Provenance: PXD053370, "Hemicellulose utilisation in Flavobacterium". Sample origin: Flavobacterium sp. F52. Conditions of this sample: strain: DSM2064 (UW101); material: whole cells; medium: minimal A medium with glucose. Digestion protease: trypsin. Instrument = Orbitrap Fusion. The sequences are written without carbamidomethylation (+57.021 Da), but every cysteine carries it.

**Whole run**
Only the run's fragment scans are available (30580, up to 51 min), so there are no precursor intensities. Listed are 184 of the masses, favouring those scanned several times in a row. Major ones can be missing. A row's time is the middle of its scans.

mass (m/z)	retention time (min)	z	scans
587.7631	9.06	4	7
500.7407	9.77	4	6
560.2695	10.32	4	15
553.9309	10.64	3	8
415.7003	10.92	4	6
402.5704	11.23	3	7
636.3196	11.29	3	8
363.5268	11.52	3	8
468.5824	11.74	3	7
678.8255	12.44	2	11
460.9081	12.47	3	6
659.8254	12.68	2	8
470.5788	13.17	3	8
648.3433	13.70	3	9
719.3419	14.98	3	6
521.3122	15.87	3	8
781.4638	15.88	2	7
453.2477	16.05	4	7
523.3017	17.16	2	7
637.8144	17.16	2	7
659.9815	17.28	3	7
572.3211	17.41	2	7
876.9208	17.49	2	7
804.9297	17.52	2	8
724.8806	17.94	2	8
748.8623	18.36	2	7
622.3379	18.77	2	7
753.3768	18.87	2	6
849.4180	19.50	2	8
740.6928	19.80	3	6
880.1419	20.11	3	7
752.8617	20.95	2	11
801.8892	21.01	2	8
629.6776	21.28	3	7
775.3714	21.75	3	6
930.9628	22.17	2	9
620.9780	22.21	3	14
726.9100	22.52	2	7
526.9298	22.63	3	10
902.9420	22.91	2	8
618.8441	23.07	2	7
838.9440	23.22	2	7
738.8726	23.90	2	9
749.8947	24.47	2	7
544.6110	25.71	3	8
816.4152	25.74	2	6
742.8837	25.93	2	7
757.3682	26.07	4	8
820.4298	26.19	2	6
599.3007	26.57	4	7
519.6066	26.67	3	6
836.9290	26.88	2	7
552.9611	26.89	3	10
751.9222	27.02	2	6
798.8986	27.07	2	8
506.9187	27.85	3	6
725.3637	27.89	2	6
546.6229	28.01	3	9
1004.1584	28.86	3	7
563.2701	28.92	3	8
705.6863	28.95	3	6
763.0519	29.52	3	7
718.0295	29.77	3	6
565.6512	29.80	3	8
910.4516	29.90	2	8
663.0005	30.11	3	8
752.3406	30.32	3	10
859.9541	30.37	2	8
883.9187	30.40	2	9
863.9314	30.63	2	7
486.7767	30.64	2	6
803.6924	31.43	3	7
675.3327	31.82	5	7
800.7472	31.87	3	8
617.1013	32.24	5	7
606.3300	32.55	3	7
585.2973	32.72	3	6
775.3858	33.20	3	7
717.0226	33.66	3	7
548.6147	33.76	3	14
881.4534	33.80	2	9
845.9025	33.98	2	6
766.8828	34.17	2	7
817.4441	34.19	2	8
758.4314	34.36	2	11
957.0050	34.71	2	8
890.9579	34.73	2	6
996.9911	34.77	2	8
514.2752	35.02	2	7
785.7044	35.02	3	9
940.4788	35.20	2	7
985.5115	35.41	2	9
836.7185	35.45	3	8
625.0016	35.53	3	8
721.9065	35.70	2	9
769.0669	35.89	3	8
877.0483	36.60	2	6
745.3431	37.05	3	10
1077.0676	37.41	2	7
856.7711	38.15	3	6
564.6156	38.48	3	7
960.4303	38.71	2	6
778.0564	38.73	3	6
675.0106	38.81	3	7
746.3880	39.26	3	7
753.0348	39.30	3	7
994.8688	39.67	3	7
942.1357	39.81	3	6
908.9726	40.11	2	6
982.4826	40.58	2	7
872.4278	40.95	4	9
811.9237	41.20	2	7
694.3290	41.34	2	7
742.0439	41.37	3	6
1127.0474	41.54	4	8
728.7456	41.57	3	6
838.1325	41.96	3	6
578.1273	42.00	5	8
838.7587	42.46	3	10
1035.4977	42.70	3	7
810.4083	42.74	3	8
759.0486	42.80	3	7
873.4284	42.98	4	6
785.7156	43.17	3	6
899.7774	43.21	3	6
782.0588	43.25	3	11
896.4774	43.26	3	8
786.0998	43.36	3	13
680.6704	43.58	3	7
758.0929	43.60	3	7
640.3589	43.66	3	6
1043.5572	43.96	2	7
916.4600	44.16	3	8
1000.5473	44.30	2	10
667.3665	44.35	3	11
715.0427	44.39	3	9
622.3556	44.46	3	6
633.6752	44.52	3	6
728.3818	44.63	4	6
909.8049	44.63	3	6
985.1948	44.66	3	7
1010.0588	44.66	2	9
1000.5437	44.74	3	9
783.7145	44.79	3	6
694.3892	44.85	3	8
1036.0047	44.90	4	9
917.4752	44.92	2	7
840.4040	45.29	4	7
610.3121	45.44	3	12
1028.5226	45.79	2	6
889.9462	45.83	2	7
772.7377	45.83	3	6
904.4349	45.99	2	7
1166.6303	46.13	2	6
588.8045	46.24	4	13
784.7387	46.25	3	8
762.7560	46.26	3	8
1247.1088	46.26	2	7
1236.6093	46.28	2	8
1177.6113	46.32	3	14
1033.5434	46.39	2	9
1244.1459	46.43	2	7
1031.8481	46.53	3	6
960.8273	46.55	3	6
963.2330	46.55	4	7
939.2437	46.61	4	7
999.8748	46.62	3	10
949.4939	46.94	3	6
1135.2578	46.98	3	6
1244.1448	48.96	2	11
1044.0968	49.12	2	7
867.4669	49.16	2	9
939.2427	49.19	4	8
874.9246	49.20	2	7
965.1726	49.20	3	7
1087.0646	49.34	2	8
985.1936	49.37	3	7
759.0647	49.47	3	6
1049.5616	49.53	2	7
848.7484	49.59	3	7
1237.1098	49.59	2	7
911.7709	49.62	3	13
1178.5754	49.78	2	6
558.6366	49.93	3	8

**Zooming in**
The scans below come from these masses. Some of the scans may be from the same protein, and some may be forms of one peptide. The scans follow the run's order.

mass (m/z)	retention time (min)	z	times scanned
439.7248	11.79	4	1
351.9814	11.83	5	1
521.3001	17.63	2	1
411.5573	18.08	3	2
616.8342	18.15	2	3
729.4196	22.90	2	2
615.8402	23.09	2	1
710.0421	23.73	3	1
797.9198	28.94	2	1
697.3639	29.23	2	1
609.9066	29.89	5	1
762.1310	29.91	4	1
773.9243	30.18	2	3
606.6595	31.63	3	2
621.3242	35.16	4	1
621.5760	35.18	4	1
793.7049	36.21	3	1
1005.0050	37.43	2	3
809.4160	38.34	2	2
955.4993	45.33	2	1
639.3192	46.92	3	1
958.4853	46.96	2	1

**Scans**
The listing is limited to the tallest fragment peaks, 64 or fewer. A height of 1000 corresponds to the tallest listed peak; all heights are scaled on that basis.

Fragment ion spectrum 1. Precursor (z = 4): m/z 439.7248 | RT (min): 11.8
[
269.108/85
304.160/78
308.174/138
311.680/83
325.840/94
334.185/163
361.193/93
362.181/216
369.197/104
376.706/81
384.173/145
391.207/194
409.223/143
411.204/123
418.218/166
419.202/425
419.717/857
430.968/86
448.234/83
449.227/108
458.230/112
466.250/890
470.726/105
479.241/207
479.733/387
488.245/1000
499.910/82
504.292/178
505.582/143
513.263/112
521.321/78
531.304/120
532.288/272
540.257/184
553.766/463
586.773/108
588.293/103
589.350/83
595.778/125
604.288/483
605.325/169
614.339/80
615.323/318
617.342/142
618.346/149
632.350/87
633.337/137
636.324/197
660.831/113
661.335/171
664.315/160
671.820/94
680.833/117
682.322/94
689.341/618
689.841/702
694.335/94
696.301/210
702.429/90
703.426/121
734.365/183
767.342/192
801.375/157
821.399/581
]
Peak annotations: 369.20 (y3 +GHR), 466.25 (y4 +P), 311.68 (y5(2+) +R), 419.72 (y7(2+) +SE), 488.25 (y8(2+) +H), 553.77 (y9(2+) +M), 604.29 (y10(2+) +T), 660.83 (y11(2+) +L), 689.34 (y12(2+) +G), 505.58 (y13(3+) +H), 391.21 (b7(2+)), 449.23 (y4-17), 605.33 (y5-17), 734.37 (y6-17), 821.40 (y7-17), 411.20 (y7-17(2+)), 479.24 (y8-18(2+)), 479.73 (y8-17(2+)), 595.78 (y10-17(2+)), 680.83 (y12-17(2+)), 361.19 (b3-18), 362.18 (b3-17), 418.22 (b4-18), 419.20 (b4-17), 531.30 (b5-18), 532.29 (b5-17), 632.35 (b6-18), 633.34 (b6-17), 661.34 (y11(2+) 13C), 689.84 (y12(2+) 13C)
Peptide: QLHGLTMHSERPGHR
Assignment confidence: 0.99
Other contenders: -
Source protein: aldehyde dehydrogenase (NAD(+)) (SAMN02927916_3421, A0ABY0LYM7, Flavobacterium anhuiense)

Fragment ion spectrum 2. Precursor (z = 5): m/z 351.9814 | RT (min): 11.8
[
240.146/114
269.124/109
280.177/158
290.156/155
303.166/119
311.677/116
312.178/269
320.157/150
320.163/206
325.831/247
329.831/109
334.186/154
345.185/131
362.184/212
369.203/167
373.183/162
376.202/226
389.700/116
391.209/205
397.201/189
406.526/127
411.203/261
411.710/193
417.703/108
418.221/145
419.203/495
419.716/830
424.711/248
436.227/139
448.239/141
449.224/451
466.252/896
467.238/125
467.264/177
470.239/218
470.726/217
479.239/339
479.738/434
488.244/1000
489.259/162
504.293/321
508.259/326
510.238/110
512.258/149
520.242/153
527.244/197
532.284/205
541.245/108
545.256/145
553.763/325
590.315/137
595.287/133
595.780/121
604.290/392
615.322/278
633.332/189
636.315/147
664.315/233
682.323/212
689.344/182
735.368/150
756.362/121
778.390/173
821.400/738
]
The same neutral mass as scan 1, at another charge and at about the same time. The peaks in common include scan 1's y3, y4, y5(2+), y7(2+), y8(2+), y9(2+), y10(2+) and y12(2+).
Peak annotations: 312.18 (y2 +HR), 369.20 (y3 +G), 466.25 (y4 +P), 311.68 (y5(2+) +R), 376.20 (y6(2+) +E), 419.72 (y7(2+) +S), 488.24 (y8(2+) +H), 325.83 (y8(3+)), 553.76 (y9(2+) +M), 604.29 (y10(2+) +T), 689.34 (y12(2+) +GL), 436.23 (b4), 391.21 (b7(2+) +LTM), 448.24 (y4-18), 449.22 (y4-17), 303.17 (y5-17(2+)), 821.40 (y7-17), 411.20 (y7-17(2+)), 479.24 (y8-18(2+)), 479.74 (y8-17(2+)), 545.26 (y9-17(2+)), 595.29 (y10-18(2+)), 595.78 (y10-17(2+)), 362.18 (b3-17), 418.22 (b4-18), 419.20 (b4-17), 532.28 (b5-17), 633.33 (b6-17), 373.18 (int SER), 510.24 (int HSER)
Peptide: QLHGLTMHSERPGHR
Assignment confidence: 0.99
Other contenders: -
Source protein: aldehyde dehydrogenase (NAD(+)) (SAMN02927916_3421, A0ABY0LYM7, Flavobacterium anhuiense)

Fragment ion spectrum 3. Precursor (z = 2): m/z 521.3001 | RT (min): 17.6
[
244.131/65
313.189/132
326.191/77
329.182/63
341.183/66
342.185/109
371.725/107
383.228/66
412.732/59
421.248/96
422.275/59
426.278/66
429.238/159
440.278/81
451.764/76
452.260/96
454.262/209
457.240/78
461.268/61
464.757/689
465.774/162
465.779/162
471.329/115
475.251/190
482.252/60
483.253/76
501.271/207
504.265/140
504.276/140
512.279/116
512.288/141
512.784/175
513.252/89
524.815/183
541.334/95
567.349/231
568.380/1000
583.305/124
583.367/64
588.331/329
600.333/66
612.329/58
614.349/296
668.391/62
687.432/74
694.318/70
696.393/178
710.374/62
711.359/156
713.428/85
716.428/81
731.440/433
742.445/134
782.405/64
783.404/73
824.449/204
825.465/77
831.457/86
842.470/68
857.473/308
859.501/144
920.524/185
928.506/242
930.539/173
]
Peak annotations: 742.45 (y7), 371.73 (y7(2+)), 857.47 (y8 +D), 429.24 (y8(2+)), 928.51 (y9 +A), 464.76 (y9(2+)), 782.41 (b8), 512.29 (p-18(2+)), 512.78 (p-17(2+))
Peptide: LADNPTGIIK
Assignment confidence: 0.35
Other contenders: -
Source protein: Gliding motility protein SprA N-terminal domain-containing protein (BB050_00957, A0AAC9CXW1, Flavobacterium anhuiense), if the peptide is right

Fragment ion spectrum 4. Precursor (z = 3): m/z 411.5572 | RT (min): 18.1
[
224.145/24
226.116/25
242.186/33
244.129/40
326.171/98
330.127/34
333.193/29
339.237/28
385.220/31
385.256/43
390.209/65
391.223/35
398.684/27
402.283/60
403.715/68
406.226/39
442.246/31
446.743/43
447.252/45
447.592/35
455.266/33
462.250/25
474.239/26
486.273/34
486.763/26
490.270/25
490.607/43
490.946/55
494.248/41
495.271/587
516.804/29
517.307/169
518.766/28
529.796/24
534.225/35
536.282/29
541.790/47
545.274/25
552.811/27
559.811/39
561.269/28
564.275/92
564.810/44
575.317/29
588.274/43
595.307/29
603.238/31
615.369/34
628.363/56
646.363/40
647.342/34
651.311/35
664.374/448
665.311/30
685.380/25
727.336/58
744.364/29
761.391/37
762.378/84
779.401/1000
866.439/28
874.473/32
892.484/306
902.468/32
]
Peak annotations: 402.28 (y3 +RVK), 517.31 (y4 +D), 664.37 (y5 +F), 779.40 (y6 +D), 390.21 (y6(2+)), 892.48 (y7 +I), 446.74 (y7(2+)), 495.27 (y8(2+) +P), 244.13 (b2 +DK), 494.25 (b8(2+)), 385.26 (y3-17), 646.36 (y5-18), 647.34 (y5-17), 761.39 (y6-18), 762.38 (y6-17), 874.47 (y7-18), 486.27 (y8-18(2+)), 486.76 (y8-17(2+)), 226.12 (b2-18), 326.17 (int PID), 339.24 (int KPI), 534.23 (int DFDR), 744.36 (int PIDFDR)
Peptide: DKPIDFDRVK
Assignment confidence: 0.99
Other contenders: -

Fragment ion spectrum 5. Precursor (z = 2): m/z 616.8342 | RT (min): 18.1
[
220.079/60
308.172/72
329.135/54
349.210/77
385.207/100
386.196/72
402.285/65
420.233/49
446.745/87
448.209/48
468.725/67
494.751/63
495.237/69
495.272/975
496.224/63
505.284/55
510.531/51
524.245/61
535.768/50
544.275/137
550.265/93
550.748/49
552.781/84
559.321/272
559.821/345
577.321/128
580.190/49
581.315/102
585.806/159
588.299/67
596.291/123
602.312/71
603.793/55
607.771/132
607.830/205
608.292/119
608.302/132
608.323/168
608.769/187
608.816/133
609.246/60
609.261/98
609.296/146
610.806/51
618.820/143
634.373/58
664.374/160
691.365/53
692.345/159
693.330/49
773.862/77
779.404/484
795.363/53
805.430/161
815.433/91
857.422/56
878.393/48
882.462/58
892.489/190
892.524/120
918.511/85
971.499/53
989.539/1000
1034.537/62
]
The same neutral mass as scan 4, at another charge and at about the same time. The peaks in common include scan 4's y3, y5, y6, y7, y7(2+) and y8(2+).
Peak annotations: 402.29 (y3 +RVK), 664.37 (y5 +FD), 779.40 (y6 +D), 892.49 (y7 +I), 446.75 (y7(2+)), 989.54 (y8 +P), 495.27 (y8(2+)), 559.32 (y9(2+) +K), 607.83 (p-18(2+)), 608.32 (p-17(2+)), 559.82 (y9(2+) 13C)
Peptide: DKPIDFDRVK
Assignment confidence: 0.99
Other contenders: -

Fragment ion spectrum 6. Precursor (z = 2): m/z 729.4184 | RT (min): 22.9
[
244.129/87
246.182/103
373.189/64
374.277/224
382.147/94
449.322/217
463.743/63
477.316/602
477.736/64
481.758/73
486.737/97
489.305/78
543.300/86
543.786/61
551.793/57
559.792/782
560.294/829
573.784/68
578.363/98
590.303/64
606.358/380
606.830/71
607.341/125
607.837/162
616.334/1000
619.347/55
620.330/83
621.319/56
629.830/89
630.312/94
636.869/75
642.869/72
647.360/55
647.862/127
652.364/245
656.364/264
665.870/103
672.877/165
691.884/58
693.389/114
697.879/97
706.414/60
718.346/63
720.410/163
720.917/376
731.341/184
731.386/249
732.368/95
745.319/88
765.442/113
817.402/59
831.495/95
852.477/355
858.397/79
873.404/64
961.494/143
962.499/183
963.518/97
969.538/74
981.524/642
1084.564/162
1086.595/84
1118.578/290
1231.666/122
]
Peak annotations: 246.18 (y2 +VK), 374.28 (y3 +K), 489.31 (y4 +D), 652.36 (y5 +Y), 765.44 (y6 +I), 852.48 (y7 +S), 981.52 (y8 +E), 1118.58 (y9 +H), 559.79 (y9(2+)), 1231.67 (y10 +I), 616.33 (y10(2+)), 672.88 (y11(2+) +I), 477.32 (b4), 606.36 (b5 +E), 693.39 (b6 +S), 969.54 (b8 +IY), 1084.56 (b9 +D), 606.83 (b10(2+) +K), 656.36 (b11(2+) +V), 963.52 (y8-18), 647.36 (b11-18(2+)), 449.32 (a4), 578.36 (a5), 720.41 (p-18(2+)), 244.13 (int DK), 560.29 (y9(2+) 13C)
Peptide: LIIHESIYDKVK
Assignment confidence: 0.99
Other contenders: -
Source protein: aldehyde dehydrogenase (NAD(+)) (SAMN02927916_3421, A0ABY0LYM7, Flavobacterium anhuiense)

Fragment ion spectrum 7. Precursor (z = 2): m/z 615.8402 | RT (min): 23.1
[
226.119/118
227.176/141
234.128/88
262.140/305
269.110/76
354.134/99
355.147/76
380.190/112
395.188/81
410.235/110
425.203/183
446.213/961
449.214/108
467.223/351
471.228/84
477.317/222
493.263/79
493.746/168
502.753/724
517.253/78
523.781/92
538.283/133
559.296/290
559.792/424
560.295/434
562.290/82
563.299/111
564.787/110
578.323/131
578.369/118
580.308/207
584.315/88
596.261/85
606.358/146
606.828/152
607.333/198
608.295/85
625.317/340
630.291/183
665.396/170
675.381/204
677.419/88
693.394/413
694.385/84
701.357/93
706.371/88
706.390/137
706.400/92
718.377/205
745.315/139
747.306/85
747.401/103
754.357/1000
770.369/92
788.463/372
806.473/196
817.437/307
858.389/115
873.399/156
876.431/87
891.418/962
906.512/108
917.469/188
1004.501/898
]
Compared with scan 6, this peptide measures about 227.16 Da lighter. The peaks in common include scan 6's b4, b5 and b6. Shifted by that mass: that scan's y5 to 425.20 (y3 here), y6 to 538.28 (y4 here), y7 to 625.32 (y5 here), y8 to 754.36 (y6 here), y9 to 891.42 (y7 here).
Peak annotations: 262.14 (y2 +DK), 425.20 (y3 +Y), 538.28 (y4 +I), 625.32 (y5 +S), 754.36 (y6 +E), 891.42 (y7 +H), 446.21 (y7(2+)), 1004.50 (y8 +I), 502.75 (y8(2+)), 559.30 (y9(2+) +I), 227.18 (b2 +LI), 477.32 (b4 +IH), 606.36 (b5 +E), 693.39 (b6 +S), 806.47 (b7 +I), 608.30 (y5-17), 873.40 (y7-18), 493.75 (y8-18(2+)), 675.38 (b6-18), 788.46 (b7-18), 665.40 (a6), 606.83 (p-18(2+)), 380.19 (int IHE), 467.22 (int IHES), 607.33 (p-18(2+) 13C)
Peptide: LIIHESIYDK
Assignment confidence: 0.99
Other contenders: -
Source protein: aldehyde dehydrogenase (NAD(+)) (SAMN02927916_3421, A0ABY0LYM7, Flavobacterium anhuiense)

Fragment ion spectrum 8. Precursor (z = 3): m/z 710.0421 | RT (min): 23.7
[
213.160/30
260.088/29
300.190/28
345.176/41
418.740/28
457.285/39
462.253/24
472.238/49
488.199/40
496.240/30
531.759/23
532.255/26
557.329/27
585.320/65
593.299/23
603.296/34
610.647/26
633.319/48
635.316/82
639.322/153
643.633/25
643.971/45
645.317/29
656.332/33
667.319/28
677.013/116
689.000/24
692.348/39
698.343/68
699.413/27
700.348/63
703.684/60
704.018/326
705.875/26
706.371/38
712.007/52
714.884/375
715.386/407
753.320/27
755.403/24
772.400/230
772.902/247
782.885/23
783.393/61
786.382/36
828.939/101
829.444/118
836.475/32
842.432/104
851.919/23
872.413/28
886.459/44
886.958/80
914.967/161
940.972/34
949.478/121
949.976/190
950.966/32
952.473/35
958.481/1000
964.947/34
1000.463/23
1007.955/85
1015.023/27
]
Peak annotations: 457.29 (y4), 699.41 (y6 +LE), 836.48 (y7 +H), 418.74 (y7(2+)), 714.88 (y13(2+)), 772.40 (y14(2+) +D), 828.94 (y15(2+) +I), 886.46 (y16(2+) +D), 914.97 (y17(2+) +G), 958.48 (y18(2+) +S), 639.32 (y18(3+)), 1015.02 (y19(2+) +I), 677.01 (y19(3+)), 213.16 (b2 +VI), 300.19 (b3 +S), 472.24 (b5 +GD), 585.32 (b6 +I), 700.35 (b7 +D), 705.88 (y13-18(2+)), 706.37 (y13-17(2+)), 949.48 (y18-18(2+)), 949.98 (y18-17(2+)), 557.33 (a6), 260.09 (int SGD), 593.30 (int PTSGHI), 715.39 (y13(2+) 13C), 772.90 (y14(2+) 13C), 829.44 (y15(2+) 13C), 886.96 (y16(2+) 13C)
Peptide: VISGDIDPTSGHIHLEPGKR
Assignment confidence: 0.99
Other contenders: -
Source protein: ATPase components of ABC transporters with duplicated ATPase domains (SAMN02927916_2555, A0ABY0LSH1, Flavobacterium anhuiense)
Probably mixed in: INPHVMAGGNANISVGHIDSK, 3+, precursor 711.03. Ions: 462.25 (y4), 656.33 (y6), 692.35 (b6), 755.40 (y7), 842.43 (y8)

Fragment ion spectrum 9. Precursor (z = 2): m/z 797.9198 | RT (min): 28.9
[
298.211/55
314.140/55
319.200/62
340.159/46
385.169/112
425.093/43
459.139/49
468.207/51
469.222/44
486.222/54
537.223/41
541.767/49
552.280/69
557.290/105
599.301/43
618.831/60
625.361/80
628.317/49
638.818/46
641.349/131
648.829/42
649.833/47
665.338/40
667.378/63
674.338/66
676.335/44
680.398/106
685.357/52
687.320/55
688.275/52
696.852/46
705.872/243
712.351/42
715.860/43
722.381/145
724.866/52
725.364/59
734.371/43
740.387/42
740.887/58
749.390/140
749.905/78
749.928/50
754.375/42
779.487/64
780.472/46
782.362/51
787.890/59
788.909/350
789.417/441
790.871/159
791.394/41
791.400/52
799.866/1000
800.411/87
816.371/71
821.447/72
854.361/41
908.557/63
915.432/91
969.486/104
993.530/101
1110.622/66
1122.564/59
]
Peak annotations: 319.20 (y3 +ATK), 680.40 (y6 +FTL), 641.35 (y12(2+)), 705.87 (y13(2+) +E), 749.39 (y14(2+) +S), 314.14 (b3 +PSE), 385.17 (b4 +A), 486.22 (b5 +T), 688.28 (b7 +SD), 816.37 (b8 +K), 915.43 (b9 +V), 638.82 (b12(2+) +FTL), 674.34 (b13(2+) +A), 724.87 (b14(2+) +T), 740.39 (y14-18(2+)), 740.89 (y14-17(2+)), 468.21 (b5-18), 665.34 (b13-18(2+)), 715.86 (b14-18(2+)), 788.91 (p-18(2+)), 789.42 (p-17(2+)), 725.36 (b14(2+) 13C)
Peptide: PSEATSDKVFTLATK
Assignment confidence: 0.99
Other contenders: -
Source protein: Periplasmic chaperone PpiD (NU08_1019, A0A444W388, Flavobacterium anhuiense)

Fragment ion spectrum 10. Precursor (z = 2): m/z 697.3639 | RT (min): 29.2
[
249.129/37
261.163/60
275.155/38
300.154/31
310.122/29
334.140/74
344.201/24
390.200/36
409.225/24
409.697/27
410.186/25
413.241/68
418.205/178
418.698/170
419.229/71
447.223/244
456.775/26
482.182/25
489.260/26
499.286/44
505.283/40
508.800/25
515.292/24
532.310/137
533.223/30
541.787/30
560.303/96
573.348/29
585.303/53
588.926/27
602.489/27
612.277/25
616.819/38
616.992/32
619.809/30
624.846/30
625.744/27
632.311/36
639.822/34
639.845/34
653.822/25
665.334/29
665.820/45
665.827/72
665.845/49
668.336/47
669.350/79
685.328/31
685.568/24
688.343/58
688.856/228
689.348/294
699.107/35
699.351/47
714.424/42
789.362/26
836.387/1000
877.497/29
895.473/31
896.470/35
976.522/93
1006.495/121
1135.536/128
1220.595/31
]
Peak annotations: none made
Peptide: unknown

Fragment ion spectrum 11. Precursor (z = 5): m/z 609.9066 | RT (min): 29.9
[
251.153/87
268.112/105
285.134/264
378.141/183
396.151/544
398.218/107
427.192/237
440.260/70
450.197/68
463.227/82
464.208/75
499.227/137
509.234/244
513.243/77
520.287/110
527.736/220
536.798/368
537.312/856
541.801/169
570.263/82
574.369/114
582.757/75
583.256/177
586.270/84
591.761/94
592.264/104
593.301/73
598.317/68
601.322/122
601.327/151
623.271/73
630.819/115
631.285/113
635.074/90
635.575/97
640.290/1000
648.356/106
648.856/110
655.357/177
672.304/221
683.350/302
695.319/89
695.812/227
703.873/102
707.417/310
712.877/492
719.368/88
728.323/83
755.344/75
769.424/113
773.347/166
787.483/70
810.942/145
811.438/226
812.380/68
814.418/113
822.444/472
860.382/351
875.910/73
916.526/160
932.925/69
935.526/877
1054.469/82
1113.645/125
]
Peak annotations: 672.30 (y6), 773.35 (y7 +T), 860.38 (y8 +S), 499.23 (y9(2+) +H), 1054.47 (y10 +G), 527.74 (y10(2+)), 591.76 (y11(2+) +Q), 640.29 (y12(2+) +P), 427.19 (y12(3+)), 875.91 (y16(2+)), 932.93 (y17(2+) +N), 396.15 (b3 +EEH), 509.23 (b4 +I), 719.37 (b6 +PI), 541.80 (b9(2+) +LIH), 648.36 (b11(2+) +VN), 712.88 (b12(2+) +E), 769.42 (b13(2+) +L), 755.34 (y7-18), 582.76 (y11-18(2+)), 583.26 (y11-17(2+)), 631.29 (y12-18(2+)), 695.32 (y13-18(2+)), 695.81 (y13-17(2+)), 378.14 (b3-18), 703.87 (b12-18(2+)), 810.94 (b14-18(2+)), 811.44 (b14-17(2+)), 574.37 (int PILIH), 592.26 (y11(2+) 13C), 648.86 (b11(2+) 13C)
Peptide: EEHIPILIHVNELTQPQGHSTSGSHER
Assignment confidence: 0.99
Other contenders: -
Probably mixed in: FHLDGIPPAPR, 2+, precursor 610.33. Ions: 285.13 (b2), 398.22 (b3), 440.26 (y4), 513.24 (b4), 537.31 (y5), 570.26 (b5), 683.35 (b6), 707.42 (y7), 822.44 (y8), 935.53 (y9)

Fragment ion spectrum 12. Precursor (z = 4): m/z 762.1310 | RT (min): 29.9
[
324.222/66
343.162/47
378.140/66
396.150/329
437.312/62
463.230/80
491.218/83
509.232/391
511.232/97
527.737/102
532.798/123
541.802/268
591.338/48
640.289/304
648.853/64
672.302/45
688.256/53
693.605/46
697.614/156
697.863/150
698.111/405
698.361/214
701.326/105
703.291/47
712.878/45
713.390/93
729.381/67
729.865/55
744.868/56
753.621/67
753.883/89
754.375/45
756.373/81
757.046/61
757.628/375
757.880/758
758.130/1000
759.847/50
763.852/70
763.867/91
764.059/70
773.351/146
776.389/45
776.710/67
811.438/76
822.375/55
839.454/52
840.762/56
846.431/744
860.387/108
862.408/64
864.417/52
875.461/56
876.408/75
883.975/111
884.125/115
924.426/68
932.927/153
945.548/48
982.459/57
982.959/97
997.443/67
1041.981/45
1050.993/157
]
The same neutral mass as scan 11, at another charge and at about the same time. Shared peaks include that scan's b9(2+), b12(2+), y6, y7, y8, y10(2+), y12(2+) and y17(2+).
Peak annotations: 672.30 (y6), 773.35 (y7 +T), 860.39 (y8 +S), 997.44 (y9 +H), 527.74 (y10(2+) +G), 640.29 (y12(2+) +PQ), 932.93 (y17(2+)), 982.46 (y18(2+) +V), 1050.99 (y19(2+) +H), 776.39 (y21(3+) +LI), 846.43 (y23(3+) +PI), 884.13 (y24(3+) +I), 697.61 (y25(4+) +H), 396.15 (b3 +EEH), 509.23 (b4 +I), 945.55 (b8), 541.80 (b9(2+) +H), 591.34 (b10(2+) +V), 712.88 (b12(2+) +NE), 883.98 (b15(2+) +LTQ), 729.38 (b19(3+)), 924.43 (y17-17(2+)), 1041.98 (y19-18(2+)), 378.14 (b3-18), 491.22 (b4-18), 532.80 (b9-18(2+)), 811.44 (b14-17(2+)), 875.46 (b15-17(2+)), 757.63 (p-18(4+)), 757.88 (p-17(4+)), 343.16 (int VNE), 437.31 (int IPIL), 697.86 (y25(4+) 13C), 698.11 (y25(4+) 13C2), 698.36 (y25(4+) 13C3), 758.13 (p-17(4+) 13C), 982.96 (y18(2+) 13C)
Peptide: EEHIPILIHVNELTQPQGHSTSGSHER
Assignment confidence: 0.99
Other contenders: -

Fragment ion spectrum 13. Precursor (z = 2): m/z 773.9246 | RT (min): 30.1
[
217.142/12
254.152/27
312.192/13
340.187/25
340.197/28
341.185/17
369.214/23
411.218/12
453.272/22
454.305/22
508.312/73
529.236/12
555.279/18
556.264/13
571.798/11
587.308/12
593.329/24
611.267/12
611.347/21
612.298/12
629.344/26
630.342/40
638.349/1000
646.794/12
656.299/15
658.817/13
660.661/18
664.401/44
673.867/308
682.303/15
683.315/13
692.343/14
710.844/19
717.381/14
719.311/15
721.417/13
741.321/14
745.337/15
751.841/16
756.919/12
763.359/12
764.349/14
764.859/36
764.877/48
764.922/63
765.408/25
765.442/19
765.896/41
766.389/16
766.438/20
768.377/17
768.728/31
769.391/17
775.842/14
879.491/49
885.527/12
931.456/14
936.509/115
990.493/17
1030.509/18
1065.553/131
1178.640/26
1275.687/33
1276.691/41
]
Peak annotations: 508.31 (y4), 664.40 (y6 +GV), 765.44 (y7 +T), 879.49 (y8 +N), 936.51 (y9 +G), 1065.55 (y10 +E), 1178.64 (y11 +I), 1275.69 (y12 +P), 638.35 (y12(2+)), 673.87 (y13(2+) +A), 717.38 (y14(2+) +S), 369.21 (b4), 629.34 (y12-18(2+)), 254.15 (b3-18), 593.33 (b6-18), 764.92 (p-18(2+)), 765.41 (p-17(2+)), 340.19 (int PIE), 612.30 (int PIEGNT), 1276.69 (y12 13C)
Peptide: LSAPIEGNTGVYVVK
Assignment confidence: 0.70
Other contenders: ISAPIEGNTGVYVVK (confidence 0.25)
Mass alone cannot separate the I and L versions.
Source protein: Periplasmic chaperone PpiD (NU08_1019, A0A444W388, Flavobacterium anhuiense)

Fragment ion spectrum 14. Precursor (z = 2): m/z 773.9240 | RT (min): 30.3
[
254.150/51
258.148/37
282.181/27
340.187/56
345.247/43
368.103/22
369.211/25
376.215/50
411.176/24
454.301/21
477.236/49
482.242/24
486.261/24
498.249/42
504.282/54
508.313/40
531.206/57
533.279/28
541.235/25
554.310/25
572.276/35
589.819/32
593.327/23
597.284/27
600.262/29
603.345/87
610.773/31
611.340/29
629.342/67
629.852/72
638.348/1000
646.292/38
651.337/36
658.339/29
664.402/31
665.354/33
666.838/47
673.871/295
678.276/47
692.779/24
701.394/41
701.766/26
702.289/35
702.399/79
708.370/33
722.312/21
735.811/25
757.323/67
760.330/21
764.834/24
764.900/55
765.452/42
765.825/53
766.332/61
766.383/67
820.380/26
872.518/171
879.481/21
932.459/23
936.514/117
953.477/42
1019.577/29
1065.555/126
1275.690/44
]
Peak annotations: 345.25 (y3 +VVK), 508.31 (y4 +Y), 664.40 (y6 +GV), 765.45 (y7 +T), 879.48 (y8 +N), 936.51 (y9 +G), 1065.56 (y10 +E), 533.28 (y10(2+)), 589.82 (y11(2+) +I), 1275.69 (y12 +P), 638.35 (y12(2+)), 673.87 (y13(2+) +A), 369.21 (b4), 611.34 (b6 +IE), 629.34 (y12-18(2+)), 665.35 (y13-17(2+)), 708.37 (y14-18(2+)), 254.15 (b3-18), 593.33 (b6-18), 282.18 (int API), 340.19 (int PIE)
Peptide: LSAPIEGNTGVYVVK
Assignment confidence: 0.70
Other contenders: ISAPIEGNTGVYVVK (confidence 0.25)
Mass alone cannot separate the I and L versions.
Source protein: Periplasmic chaperone PpiD (NU08_1019, A0A444W388, Flavobacterium anhuiense)

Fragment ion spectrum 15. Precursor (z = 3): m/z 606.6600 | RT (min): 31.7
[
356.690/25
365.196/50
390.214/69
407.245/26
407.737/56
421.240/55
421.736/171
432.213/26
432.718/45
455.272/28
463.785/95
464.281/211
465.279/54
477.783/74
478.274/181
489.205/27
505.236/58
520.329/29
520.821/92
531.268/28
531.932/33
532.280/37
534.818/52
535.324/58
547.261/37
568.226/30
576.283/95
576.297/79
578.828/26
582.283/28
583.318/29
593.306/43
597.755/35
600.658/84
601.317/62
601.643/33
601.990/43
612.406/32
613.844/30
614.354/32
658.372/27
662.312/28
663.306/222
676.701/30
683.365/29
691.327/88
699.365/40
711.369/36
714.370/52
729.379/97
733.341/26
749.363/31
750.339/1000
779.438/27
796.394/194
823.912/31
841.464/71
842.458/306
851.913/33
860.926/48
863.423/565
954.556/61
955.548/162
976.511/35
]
Peak annotations: 390.21 (y3 +GWK), 505.24 (y4 +D), 576.28 (y5 +A), 663.31 (y6 +S), 750.34 (y7 +S), 863.42 (y8 +L), 432.21 (y8(2+)), 976.51 (y9 +L), 614.35 (b5), 729.38 (b6 +D), 365.20 (b6(2+)), 842.46 (b7 +L), 421.74 (b7(2+)), 955.55 (b8 +L), 478.27 (b8(2+)), 534.82 (b9(2+) +L), 711.37 (b6-18), 600.66 (p-18(3+)), 535.32 (b9(2+) 13C)
Peptide: KKELN(deam)DLLLSSADGWK
Assignment confidence: 0.90
Other contenders: -

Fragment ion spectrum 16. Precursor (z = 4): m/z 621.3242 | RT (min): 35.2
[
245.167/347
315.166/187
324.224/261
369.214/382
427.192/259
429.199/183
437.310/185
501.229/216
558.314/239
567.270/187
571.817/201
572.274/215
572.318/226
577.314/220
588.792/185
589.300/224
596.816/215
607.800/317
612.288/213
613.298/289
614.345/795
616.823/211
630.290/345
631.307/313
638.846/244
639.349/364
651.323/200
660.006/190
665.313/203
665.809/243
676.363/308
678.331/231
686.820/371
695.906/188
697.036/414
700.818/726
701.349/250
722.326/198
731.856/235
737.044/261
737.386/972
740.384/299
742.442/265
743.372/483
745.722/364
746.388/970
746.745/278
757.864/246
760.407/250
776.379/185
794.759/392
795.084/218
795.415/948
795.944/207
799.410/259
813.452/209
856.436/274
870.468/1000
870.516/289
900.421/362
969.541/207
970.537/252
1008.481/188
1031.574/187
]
Peak annotations: 813.45 (y6), 870.47 (y7 +G), 969.54 (y8 +V), 856.44 (y15(2+)), 900.42 (b9), 572.27 (b11(2+) +KD), 665.31 (b13(2+) +DA), 700.82 (b14(2+) +A), 616.82 (p-18(4+)), 665.81 (b13(2+) 13C), 970.54 (y8 13C)
Peptide: HAASVTFGEKDDAAIVGYFVEKK
Assignment confidence: 0.90
Other contenders: -

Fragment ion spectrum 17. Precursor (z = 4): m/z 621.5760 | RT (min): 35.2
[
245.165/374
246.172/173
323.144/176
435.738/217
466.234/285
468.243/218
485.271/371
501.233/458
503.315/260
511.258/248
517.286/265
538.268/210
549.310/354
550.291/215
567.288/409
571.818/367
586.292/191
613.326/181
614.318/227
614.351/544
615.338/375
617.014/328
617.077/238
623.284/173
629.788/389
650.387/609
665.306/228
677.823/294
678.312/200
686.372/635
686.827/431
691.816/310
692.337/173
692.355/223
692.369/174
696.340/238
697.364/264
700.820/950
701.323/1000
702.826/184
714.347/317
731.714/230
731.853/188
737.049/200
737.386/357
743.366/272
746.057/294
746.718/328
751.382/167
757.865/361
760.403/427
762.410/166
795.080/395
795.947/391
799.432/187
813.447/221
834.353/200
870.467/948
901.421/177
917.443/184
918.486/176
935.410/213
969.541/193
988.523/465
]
Peak annotations: 503.32 (y4), 650.39 (y5 +F), 813.45 (y6 +Y), 870.47 (y7 +G), 435.74 (y7(2+)), 969.54 (y8 +V), 485.27 (y8(2+)), 466.23 (b5), 567.29 (b6 +T), 714.35 (b7 +F), 629.79 (b12(2+)), 665.31 (b13(2+) +A), 700.82 (b14(2+) +A), 538.27 (b16(3+) +IV), 696.34 (b7-18), 691.82 (b14-18(2+)), 701.32 (b14(2+) 13C)
Peptide: HAASVTFGEKDDAAIVGYFVEKK selected as M+1
Assignment confidence: 0.90
Other contenders: -

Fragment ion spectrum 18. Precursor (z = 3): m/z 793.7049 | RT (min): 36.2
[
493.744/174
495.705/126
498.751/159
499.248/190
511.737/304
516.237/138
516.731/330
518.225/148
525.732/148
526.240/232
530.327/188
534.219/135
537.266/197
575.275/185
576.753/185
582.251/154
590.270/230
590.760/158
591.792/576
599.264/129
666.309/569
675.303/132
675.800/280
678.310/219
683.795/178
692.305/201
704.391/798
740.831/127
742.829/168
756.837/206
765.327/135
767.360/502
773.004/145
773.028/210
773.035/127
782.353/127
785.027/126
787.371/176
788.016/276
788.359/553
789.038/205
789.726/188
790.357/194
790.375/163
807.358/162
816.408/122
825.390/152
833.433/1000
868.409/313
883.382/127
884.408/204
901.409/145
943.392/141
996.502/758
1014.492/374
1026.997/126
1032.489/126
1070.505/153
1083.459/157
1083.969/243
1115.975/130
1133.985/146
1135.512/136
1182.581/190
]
Peak annotations: 530.33 (y5), 704.39 (y7 +SS), 833.43 (y8 +E), 996.50 (y9 +Y), 498.75 (y9(2+)), 1182.58 (y10 +W), 591.79 (y10(2+)), 525.73 (b9(2+)), 599.26 (b10(2+) +F), 692.31 (b11(2+) +W), 816.41 (y8-17), 516.73 (b9-18(2+)), 590.27 (b10-18(2+)), 590.76 (b10-17(2+)), 683.80 (b11-17(2+)), 765.33 (b12-17(2+)), 499.25 (y9(2+) 13C)
Peptide: INHYSGNYTFWYESSQLAAK
Assignment confidence: 0.90
Other contenders: -
Source protein: ATPase components of ABC transporters with duplicated ATPase domains (SAMN02927916_2555, A0ABY0LSH1, Flavobacterium anhuiense)

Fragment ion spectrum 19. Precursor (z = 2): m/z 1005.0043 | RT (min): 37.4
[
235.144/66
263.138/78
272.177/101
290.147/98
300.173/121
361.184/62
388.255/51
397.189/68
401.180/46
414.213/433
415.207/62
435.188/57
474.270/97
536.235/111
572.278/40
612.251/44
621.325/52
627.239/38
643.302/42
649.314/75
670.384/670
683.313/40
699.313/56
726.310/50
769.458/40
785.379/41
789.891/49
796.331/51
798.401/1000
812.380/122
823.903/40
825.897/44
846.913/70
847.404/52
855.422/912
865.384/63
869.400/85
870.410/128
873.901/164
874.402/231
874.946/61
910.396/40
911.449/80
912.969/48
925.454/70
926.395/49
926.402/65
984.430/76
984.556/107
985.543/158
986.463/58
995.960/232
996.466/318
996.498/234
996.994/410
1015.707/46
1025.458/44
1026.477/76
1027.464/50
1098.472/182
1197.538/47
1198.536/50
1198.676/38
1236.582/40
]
Peak annotations: 290.15 (y2 +DR), 361.18 (y3 +A), 474.27 (y4 +I), 670.38 (y6 +PV), 769.46 (y7 +V), 984.56 (y9 +TN), 798.40 (y15(2+)), 855.42 (y16(2+) +N), 300.17 (b2 +WI), 414.21 (b3 +N), 683.31 (b6 +PGD), 926.40 (b8 +EN), 1025.46 (b9 +V), 789.89 (y15-17(2+)), 846.91 (y16-17(2+)), 397.19 (b3-17), 272.18 (a2), 996.50 (p-17(2+)), 996.99 (p-17(2+) 13C)
Peptide: WINPGDENVTNVPVIADR
Assignment confidence: 0.99
Other contenders: -
Probably mixed in: YVIDGTYVNDPEADFYK, 2+, precursor 1004.96. Ions: 263.14 (b2), 812.38 (b7), 869.40 (y7), 911.45 (b8), 984.43 (y8), 1098.47 (y9), 1197.54 (y10)

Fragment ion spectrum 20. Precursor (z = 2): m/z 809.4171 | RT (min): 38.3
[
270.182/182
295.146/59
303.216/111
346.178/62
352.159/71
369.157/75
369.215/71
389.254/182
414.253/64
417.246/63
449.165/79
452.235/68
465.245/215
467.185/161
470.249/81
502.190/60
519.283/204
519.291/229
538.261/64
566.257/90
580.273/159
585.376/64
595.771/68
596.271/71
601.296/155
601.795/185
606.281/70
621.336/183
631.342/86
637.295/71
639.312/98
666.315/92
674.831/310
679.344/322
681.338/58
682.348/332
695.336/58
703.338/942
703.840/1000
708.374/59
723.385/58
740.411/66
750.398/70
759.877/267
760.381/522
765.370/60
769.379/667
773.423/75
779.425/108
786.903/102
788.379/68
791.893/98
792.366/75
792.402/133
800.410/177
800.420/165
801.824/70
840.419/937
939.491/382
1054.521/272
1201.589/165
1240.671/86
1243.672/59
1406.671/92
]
Peak annotations: 303.22 (y2 +KR), 519.29 (y4 +SE), 682.35 (y5 +Y), 769.38 (y6 +S), 840.42 (y7 +A), 939.49 (y8 +V), 470.25 (y8(2+)), 1054.52 (y9 +D), 1201.59 (y10 +F), 601.30 (y10(2+)), 674.83 (y11(2+) +F), 703.34 (y12(2+) +G), 759.88 (y13(2+) +I), 270.18 (b3 +VIG), 417.25 (b4 +F), 679.34 (b6 +FD), 414.25 (y3-18), 666.32 (y11-17(2+)), 389.25 (a4), 800.41 (p-18(2+)), 295.15 (int FF), 601.80 (y10(2+) 13C), 703.84 (y12(2+) 13C)
Peptide: VIGFFDVASYSEKR
Assignment confidence: 0.99
Other contenders: -

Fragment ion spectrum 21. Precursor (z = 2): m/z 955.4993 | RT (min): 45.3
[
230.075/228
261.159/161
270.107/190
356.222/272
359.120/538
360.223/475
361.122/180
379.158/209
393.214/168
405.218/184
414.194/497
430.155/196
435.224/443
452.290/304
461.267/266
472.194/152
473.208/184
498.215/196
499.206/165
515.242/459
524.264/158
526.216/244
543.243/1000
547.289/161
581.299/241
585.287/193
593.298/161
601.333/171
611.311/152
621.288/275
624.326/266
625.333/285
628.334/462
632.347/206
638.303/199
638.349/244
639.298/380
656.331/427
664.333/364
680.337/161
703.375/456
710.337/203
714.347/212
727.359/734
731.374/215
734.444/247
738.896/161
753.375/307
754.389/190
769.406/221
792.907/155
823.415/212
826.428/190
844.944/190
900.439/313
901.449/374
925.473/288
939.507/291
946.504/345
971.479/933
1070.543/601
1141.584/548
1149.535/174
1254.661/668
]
Peak annotations: 261.16 (y3 +GGK), 360.22 (y4 +V), 461.27 (y5 +T), 624.33 (y6 +Y), 753.38 (y7 +E), 900.44 (y8 +F), 971.48 (y9 +A), 1070.54 (y10 +V), 1141.58 (y11 +A), 1254.66 (y12 +L), 414.19 (b4), 543.24 (b5 +E), 656.33 (b6 +I), 769.41 (b7 +L), 939.51 (b9 +AV), 526.22 (b5-17), 638.30 (b6-18), 639.30 (b6-17), 823.42 (b8-17), 515.24 (a5), 946.50 (p-18(2+)), 230.08 (int ND), 359.12 (int NDE), 430.16 (int ANDE)
Peptide: LANDEILAVAFEYTVGGK
Assignment confidence: 0.99
Other contenders: -
Source protein: Gliding motility protein SprA N-terminal domain-containing protein (BB050_00957, A0AAC9CXW1, Flavobacterium anhuiense)

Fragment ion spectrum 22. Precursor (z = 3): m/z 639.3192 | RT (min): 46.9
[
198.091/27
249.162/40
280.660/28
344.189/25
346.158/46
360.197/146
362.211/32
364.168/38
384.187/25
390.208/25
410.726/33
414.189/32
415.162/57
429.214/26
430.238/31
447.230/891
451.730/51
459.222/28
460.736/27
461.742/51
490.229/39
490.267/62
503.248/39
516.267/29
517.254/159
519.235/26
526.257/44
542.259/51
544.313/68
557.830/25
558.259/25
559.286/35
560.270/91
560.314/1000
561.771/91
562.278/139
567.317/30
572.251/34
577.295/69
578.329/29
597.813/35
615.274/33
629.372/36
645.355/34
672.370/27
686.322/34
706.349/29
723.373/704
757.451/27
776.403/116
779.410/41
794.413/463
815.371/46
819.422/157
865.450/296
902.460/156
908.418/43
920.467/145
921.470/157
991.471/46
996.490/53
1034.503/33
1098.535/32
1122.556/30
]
Peak annotations: 360.20 (y3 +ANR), 447.23 (y4 +S), 560.31 (y5 +I), 280.66 (y5(2+)), 723.37 (y6 +Y), 794.41 (y7 +A), 865.45 (y8 +A), 996.49 (y9 +M), 362.21 (b3 +TIF), 490.27 (b4 +Q), 577.30 (b5 +S), 819.42 (b7 +IE), 920.47 (b8 +T), 1122.56 (b10 +MA), 429.21 (y4-18), 706.35 (y6-17), 776.40 (y7-18), 559.29 (b5-18), 560.27 (b5-17), 672.37 (b6-18), 902.46 (b8-18), 921.47 (b8 13C)
Peptide: TIFQSIETMAAYISANR
Assignment confidence: 0.99
Other contenders: -

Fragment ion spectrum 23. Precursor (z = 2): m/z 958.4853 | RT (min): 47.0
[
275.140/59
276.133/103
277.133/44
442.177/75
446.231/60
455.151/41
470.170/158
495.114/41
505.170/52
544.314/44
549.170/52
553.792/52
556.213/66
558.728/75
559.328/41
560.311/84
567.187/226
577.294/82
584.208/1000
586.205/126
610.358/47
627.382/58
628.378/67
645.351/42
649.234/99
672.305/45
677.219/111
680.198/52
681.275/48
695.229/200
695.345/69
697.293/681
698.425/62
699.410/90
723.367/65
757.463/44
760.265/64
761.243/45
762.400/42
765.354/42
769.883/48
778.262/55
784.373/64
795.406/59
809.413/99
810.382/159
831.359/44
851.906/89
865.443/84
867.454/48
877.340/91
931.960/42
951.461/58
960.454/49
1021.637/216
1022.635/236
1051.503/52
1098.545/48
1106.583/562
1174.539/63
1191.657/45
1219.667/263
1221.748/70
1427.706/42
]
Same neutral mass as scan 22, in a different charge state and at about the same time. The peaks in common include scan 22's b5, y5, y6 and y8.
Peak annotations: 560.31 (y5), 723.37 (y6 +Y), 865.44 (y8 +AA), 577.29 (b5), 1051.50 (b9)
Peptide: TIFQSIETMAAYISANR
Assignment confidence: 0.90
Other contenders: -

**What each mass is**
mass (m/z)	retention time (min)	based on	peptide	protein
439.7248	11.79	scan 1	QLHGLTMHSERPGHR	aldehyde dehydrogenase (NAD(+)) (A0ABY0LYM7)
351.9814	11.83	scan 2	QLHGLTMHSERPGHR	aldehyde dehydrogenase (NAD(+)) (A0ABY0LYM7)
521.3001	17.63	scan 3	LADNPTGIIK (only a guess)	Gliding motility protein SprA N-terminal domain-containing protein (A0AAC9CXW1), if the peptide is right
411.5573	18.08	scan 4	DKPIDFDRVK	-
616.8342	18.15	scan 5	DKPIDFDRVK	-
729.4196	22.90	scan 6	LIIHESIYDKVK	aldehyde dehydrogenase (NAD(+)) (A0ABY0LYM7)
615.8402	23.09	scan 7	LIIHESIYDK	aldehyde dehydrogenase (NAD(+)) (A0ABY0LYM7)
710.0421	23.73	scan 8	VISGDIDPTSGHIHLEPGKR	ATPase components of ABC transporters with duplicated ATPase domains (A0ABY0LSH1)
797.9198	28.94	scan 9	PSEATSDKVFTLATK	Periplasmic chaperone PpiD (A0A444W388)
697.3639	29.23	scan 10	unassigned	-
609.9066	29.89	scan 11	EEHIPILIHVNELTQPQGHSTSGSHER	-
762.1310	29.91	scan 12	EEHIPILIHVNELTQPQGHSTSGSHER	-
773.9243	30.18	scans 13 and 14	LSAPIEGNTGVYVVK (I or L uncertain)	Periplasmic chaperone PpiD (A0A444W388)
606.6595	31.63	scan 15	KKELN(deam)DLLLSSADGWK	-
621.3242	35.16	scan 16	HAASVTFGEKDDAAIVGYFVEKK	-
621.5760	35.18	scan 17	HAASVTFGEKDDAAIVGYFVEKK selected as M+1	-
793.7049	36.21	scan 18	INHYSGNYTFWYESSQLAAK	ATPase components of ABC transporters with duplicated ATPase domains (A0ABY0LSH1)
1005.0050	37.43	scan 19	WINPGDENVTNVPVIADR	-
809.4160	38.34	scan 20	VIGFFDVASYSEKR	-
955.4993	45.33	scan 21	LANDEILAVAFEYTVGGK	Gliding motility protein SprA N-terminal domain-containing protein (A0AAC9CXW1)
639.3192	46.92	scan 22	TIFQSIETMAAYISANR	-
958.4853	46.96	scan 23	TIFQSIETMAAYISANR	-

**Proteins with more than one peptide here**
- Scans 1, 2, 6 and 7: 3 peptides of aldehyde dehydrogenase (NAD(+)) (SAMN02927916_3421, A0ABY0LYM7, Flavobacterium anhuiense). These scans cover residues 136-150 and 309-320 of its 517 residues.
- Scans 8 and 18: 2 peptides of ATPase components of ABC transporters with duplicated ATPase domains (SAMN02927916_2555, A0ABY0LSH1, Flavobacterium anhuiense). These scans cover residues 46-65 and 228-247 of its 539 residues.
- Scans 9, 13 and 14: 2 peptides of Periplasmic chaperone PpiD (NU08_1019, A0A444W388, Flavobacterium anhuiense). These scans cover residues 463-477 and 635-649 of its 699 residues.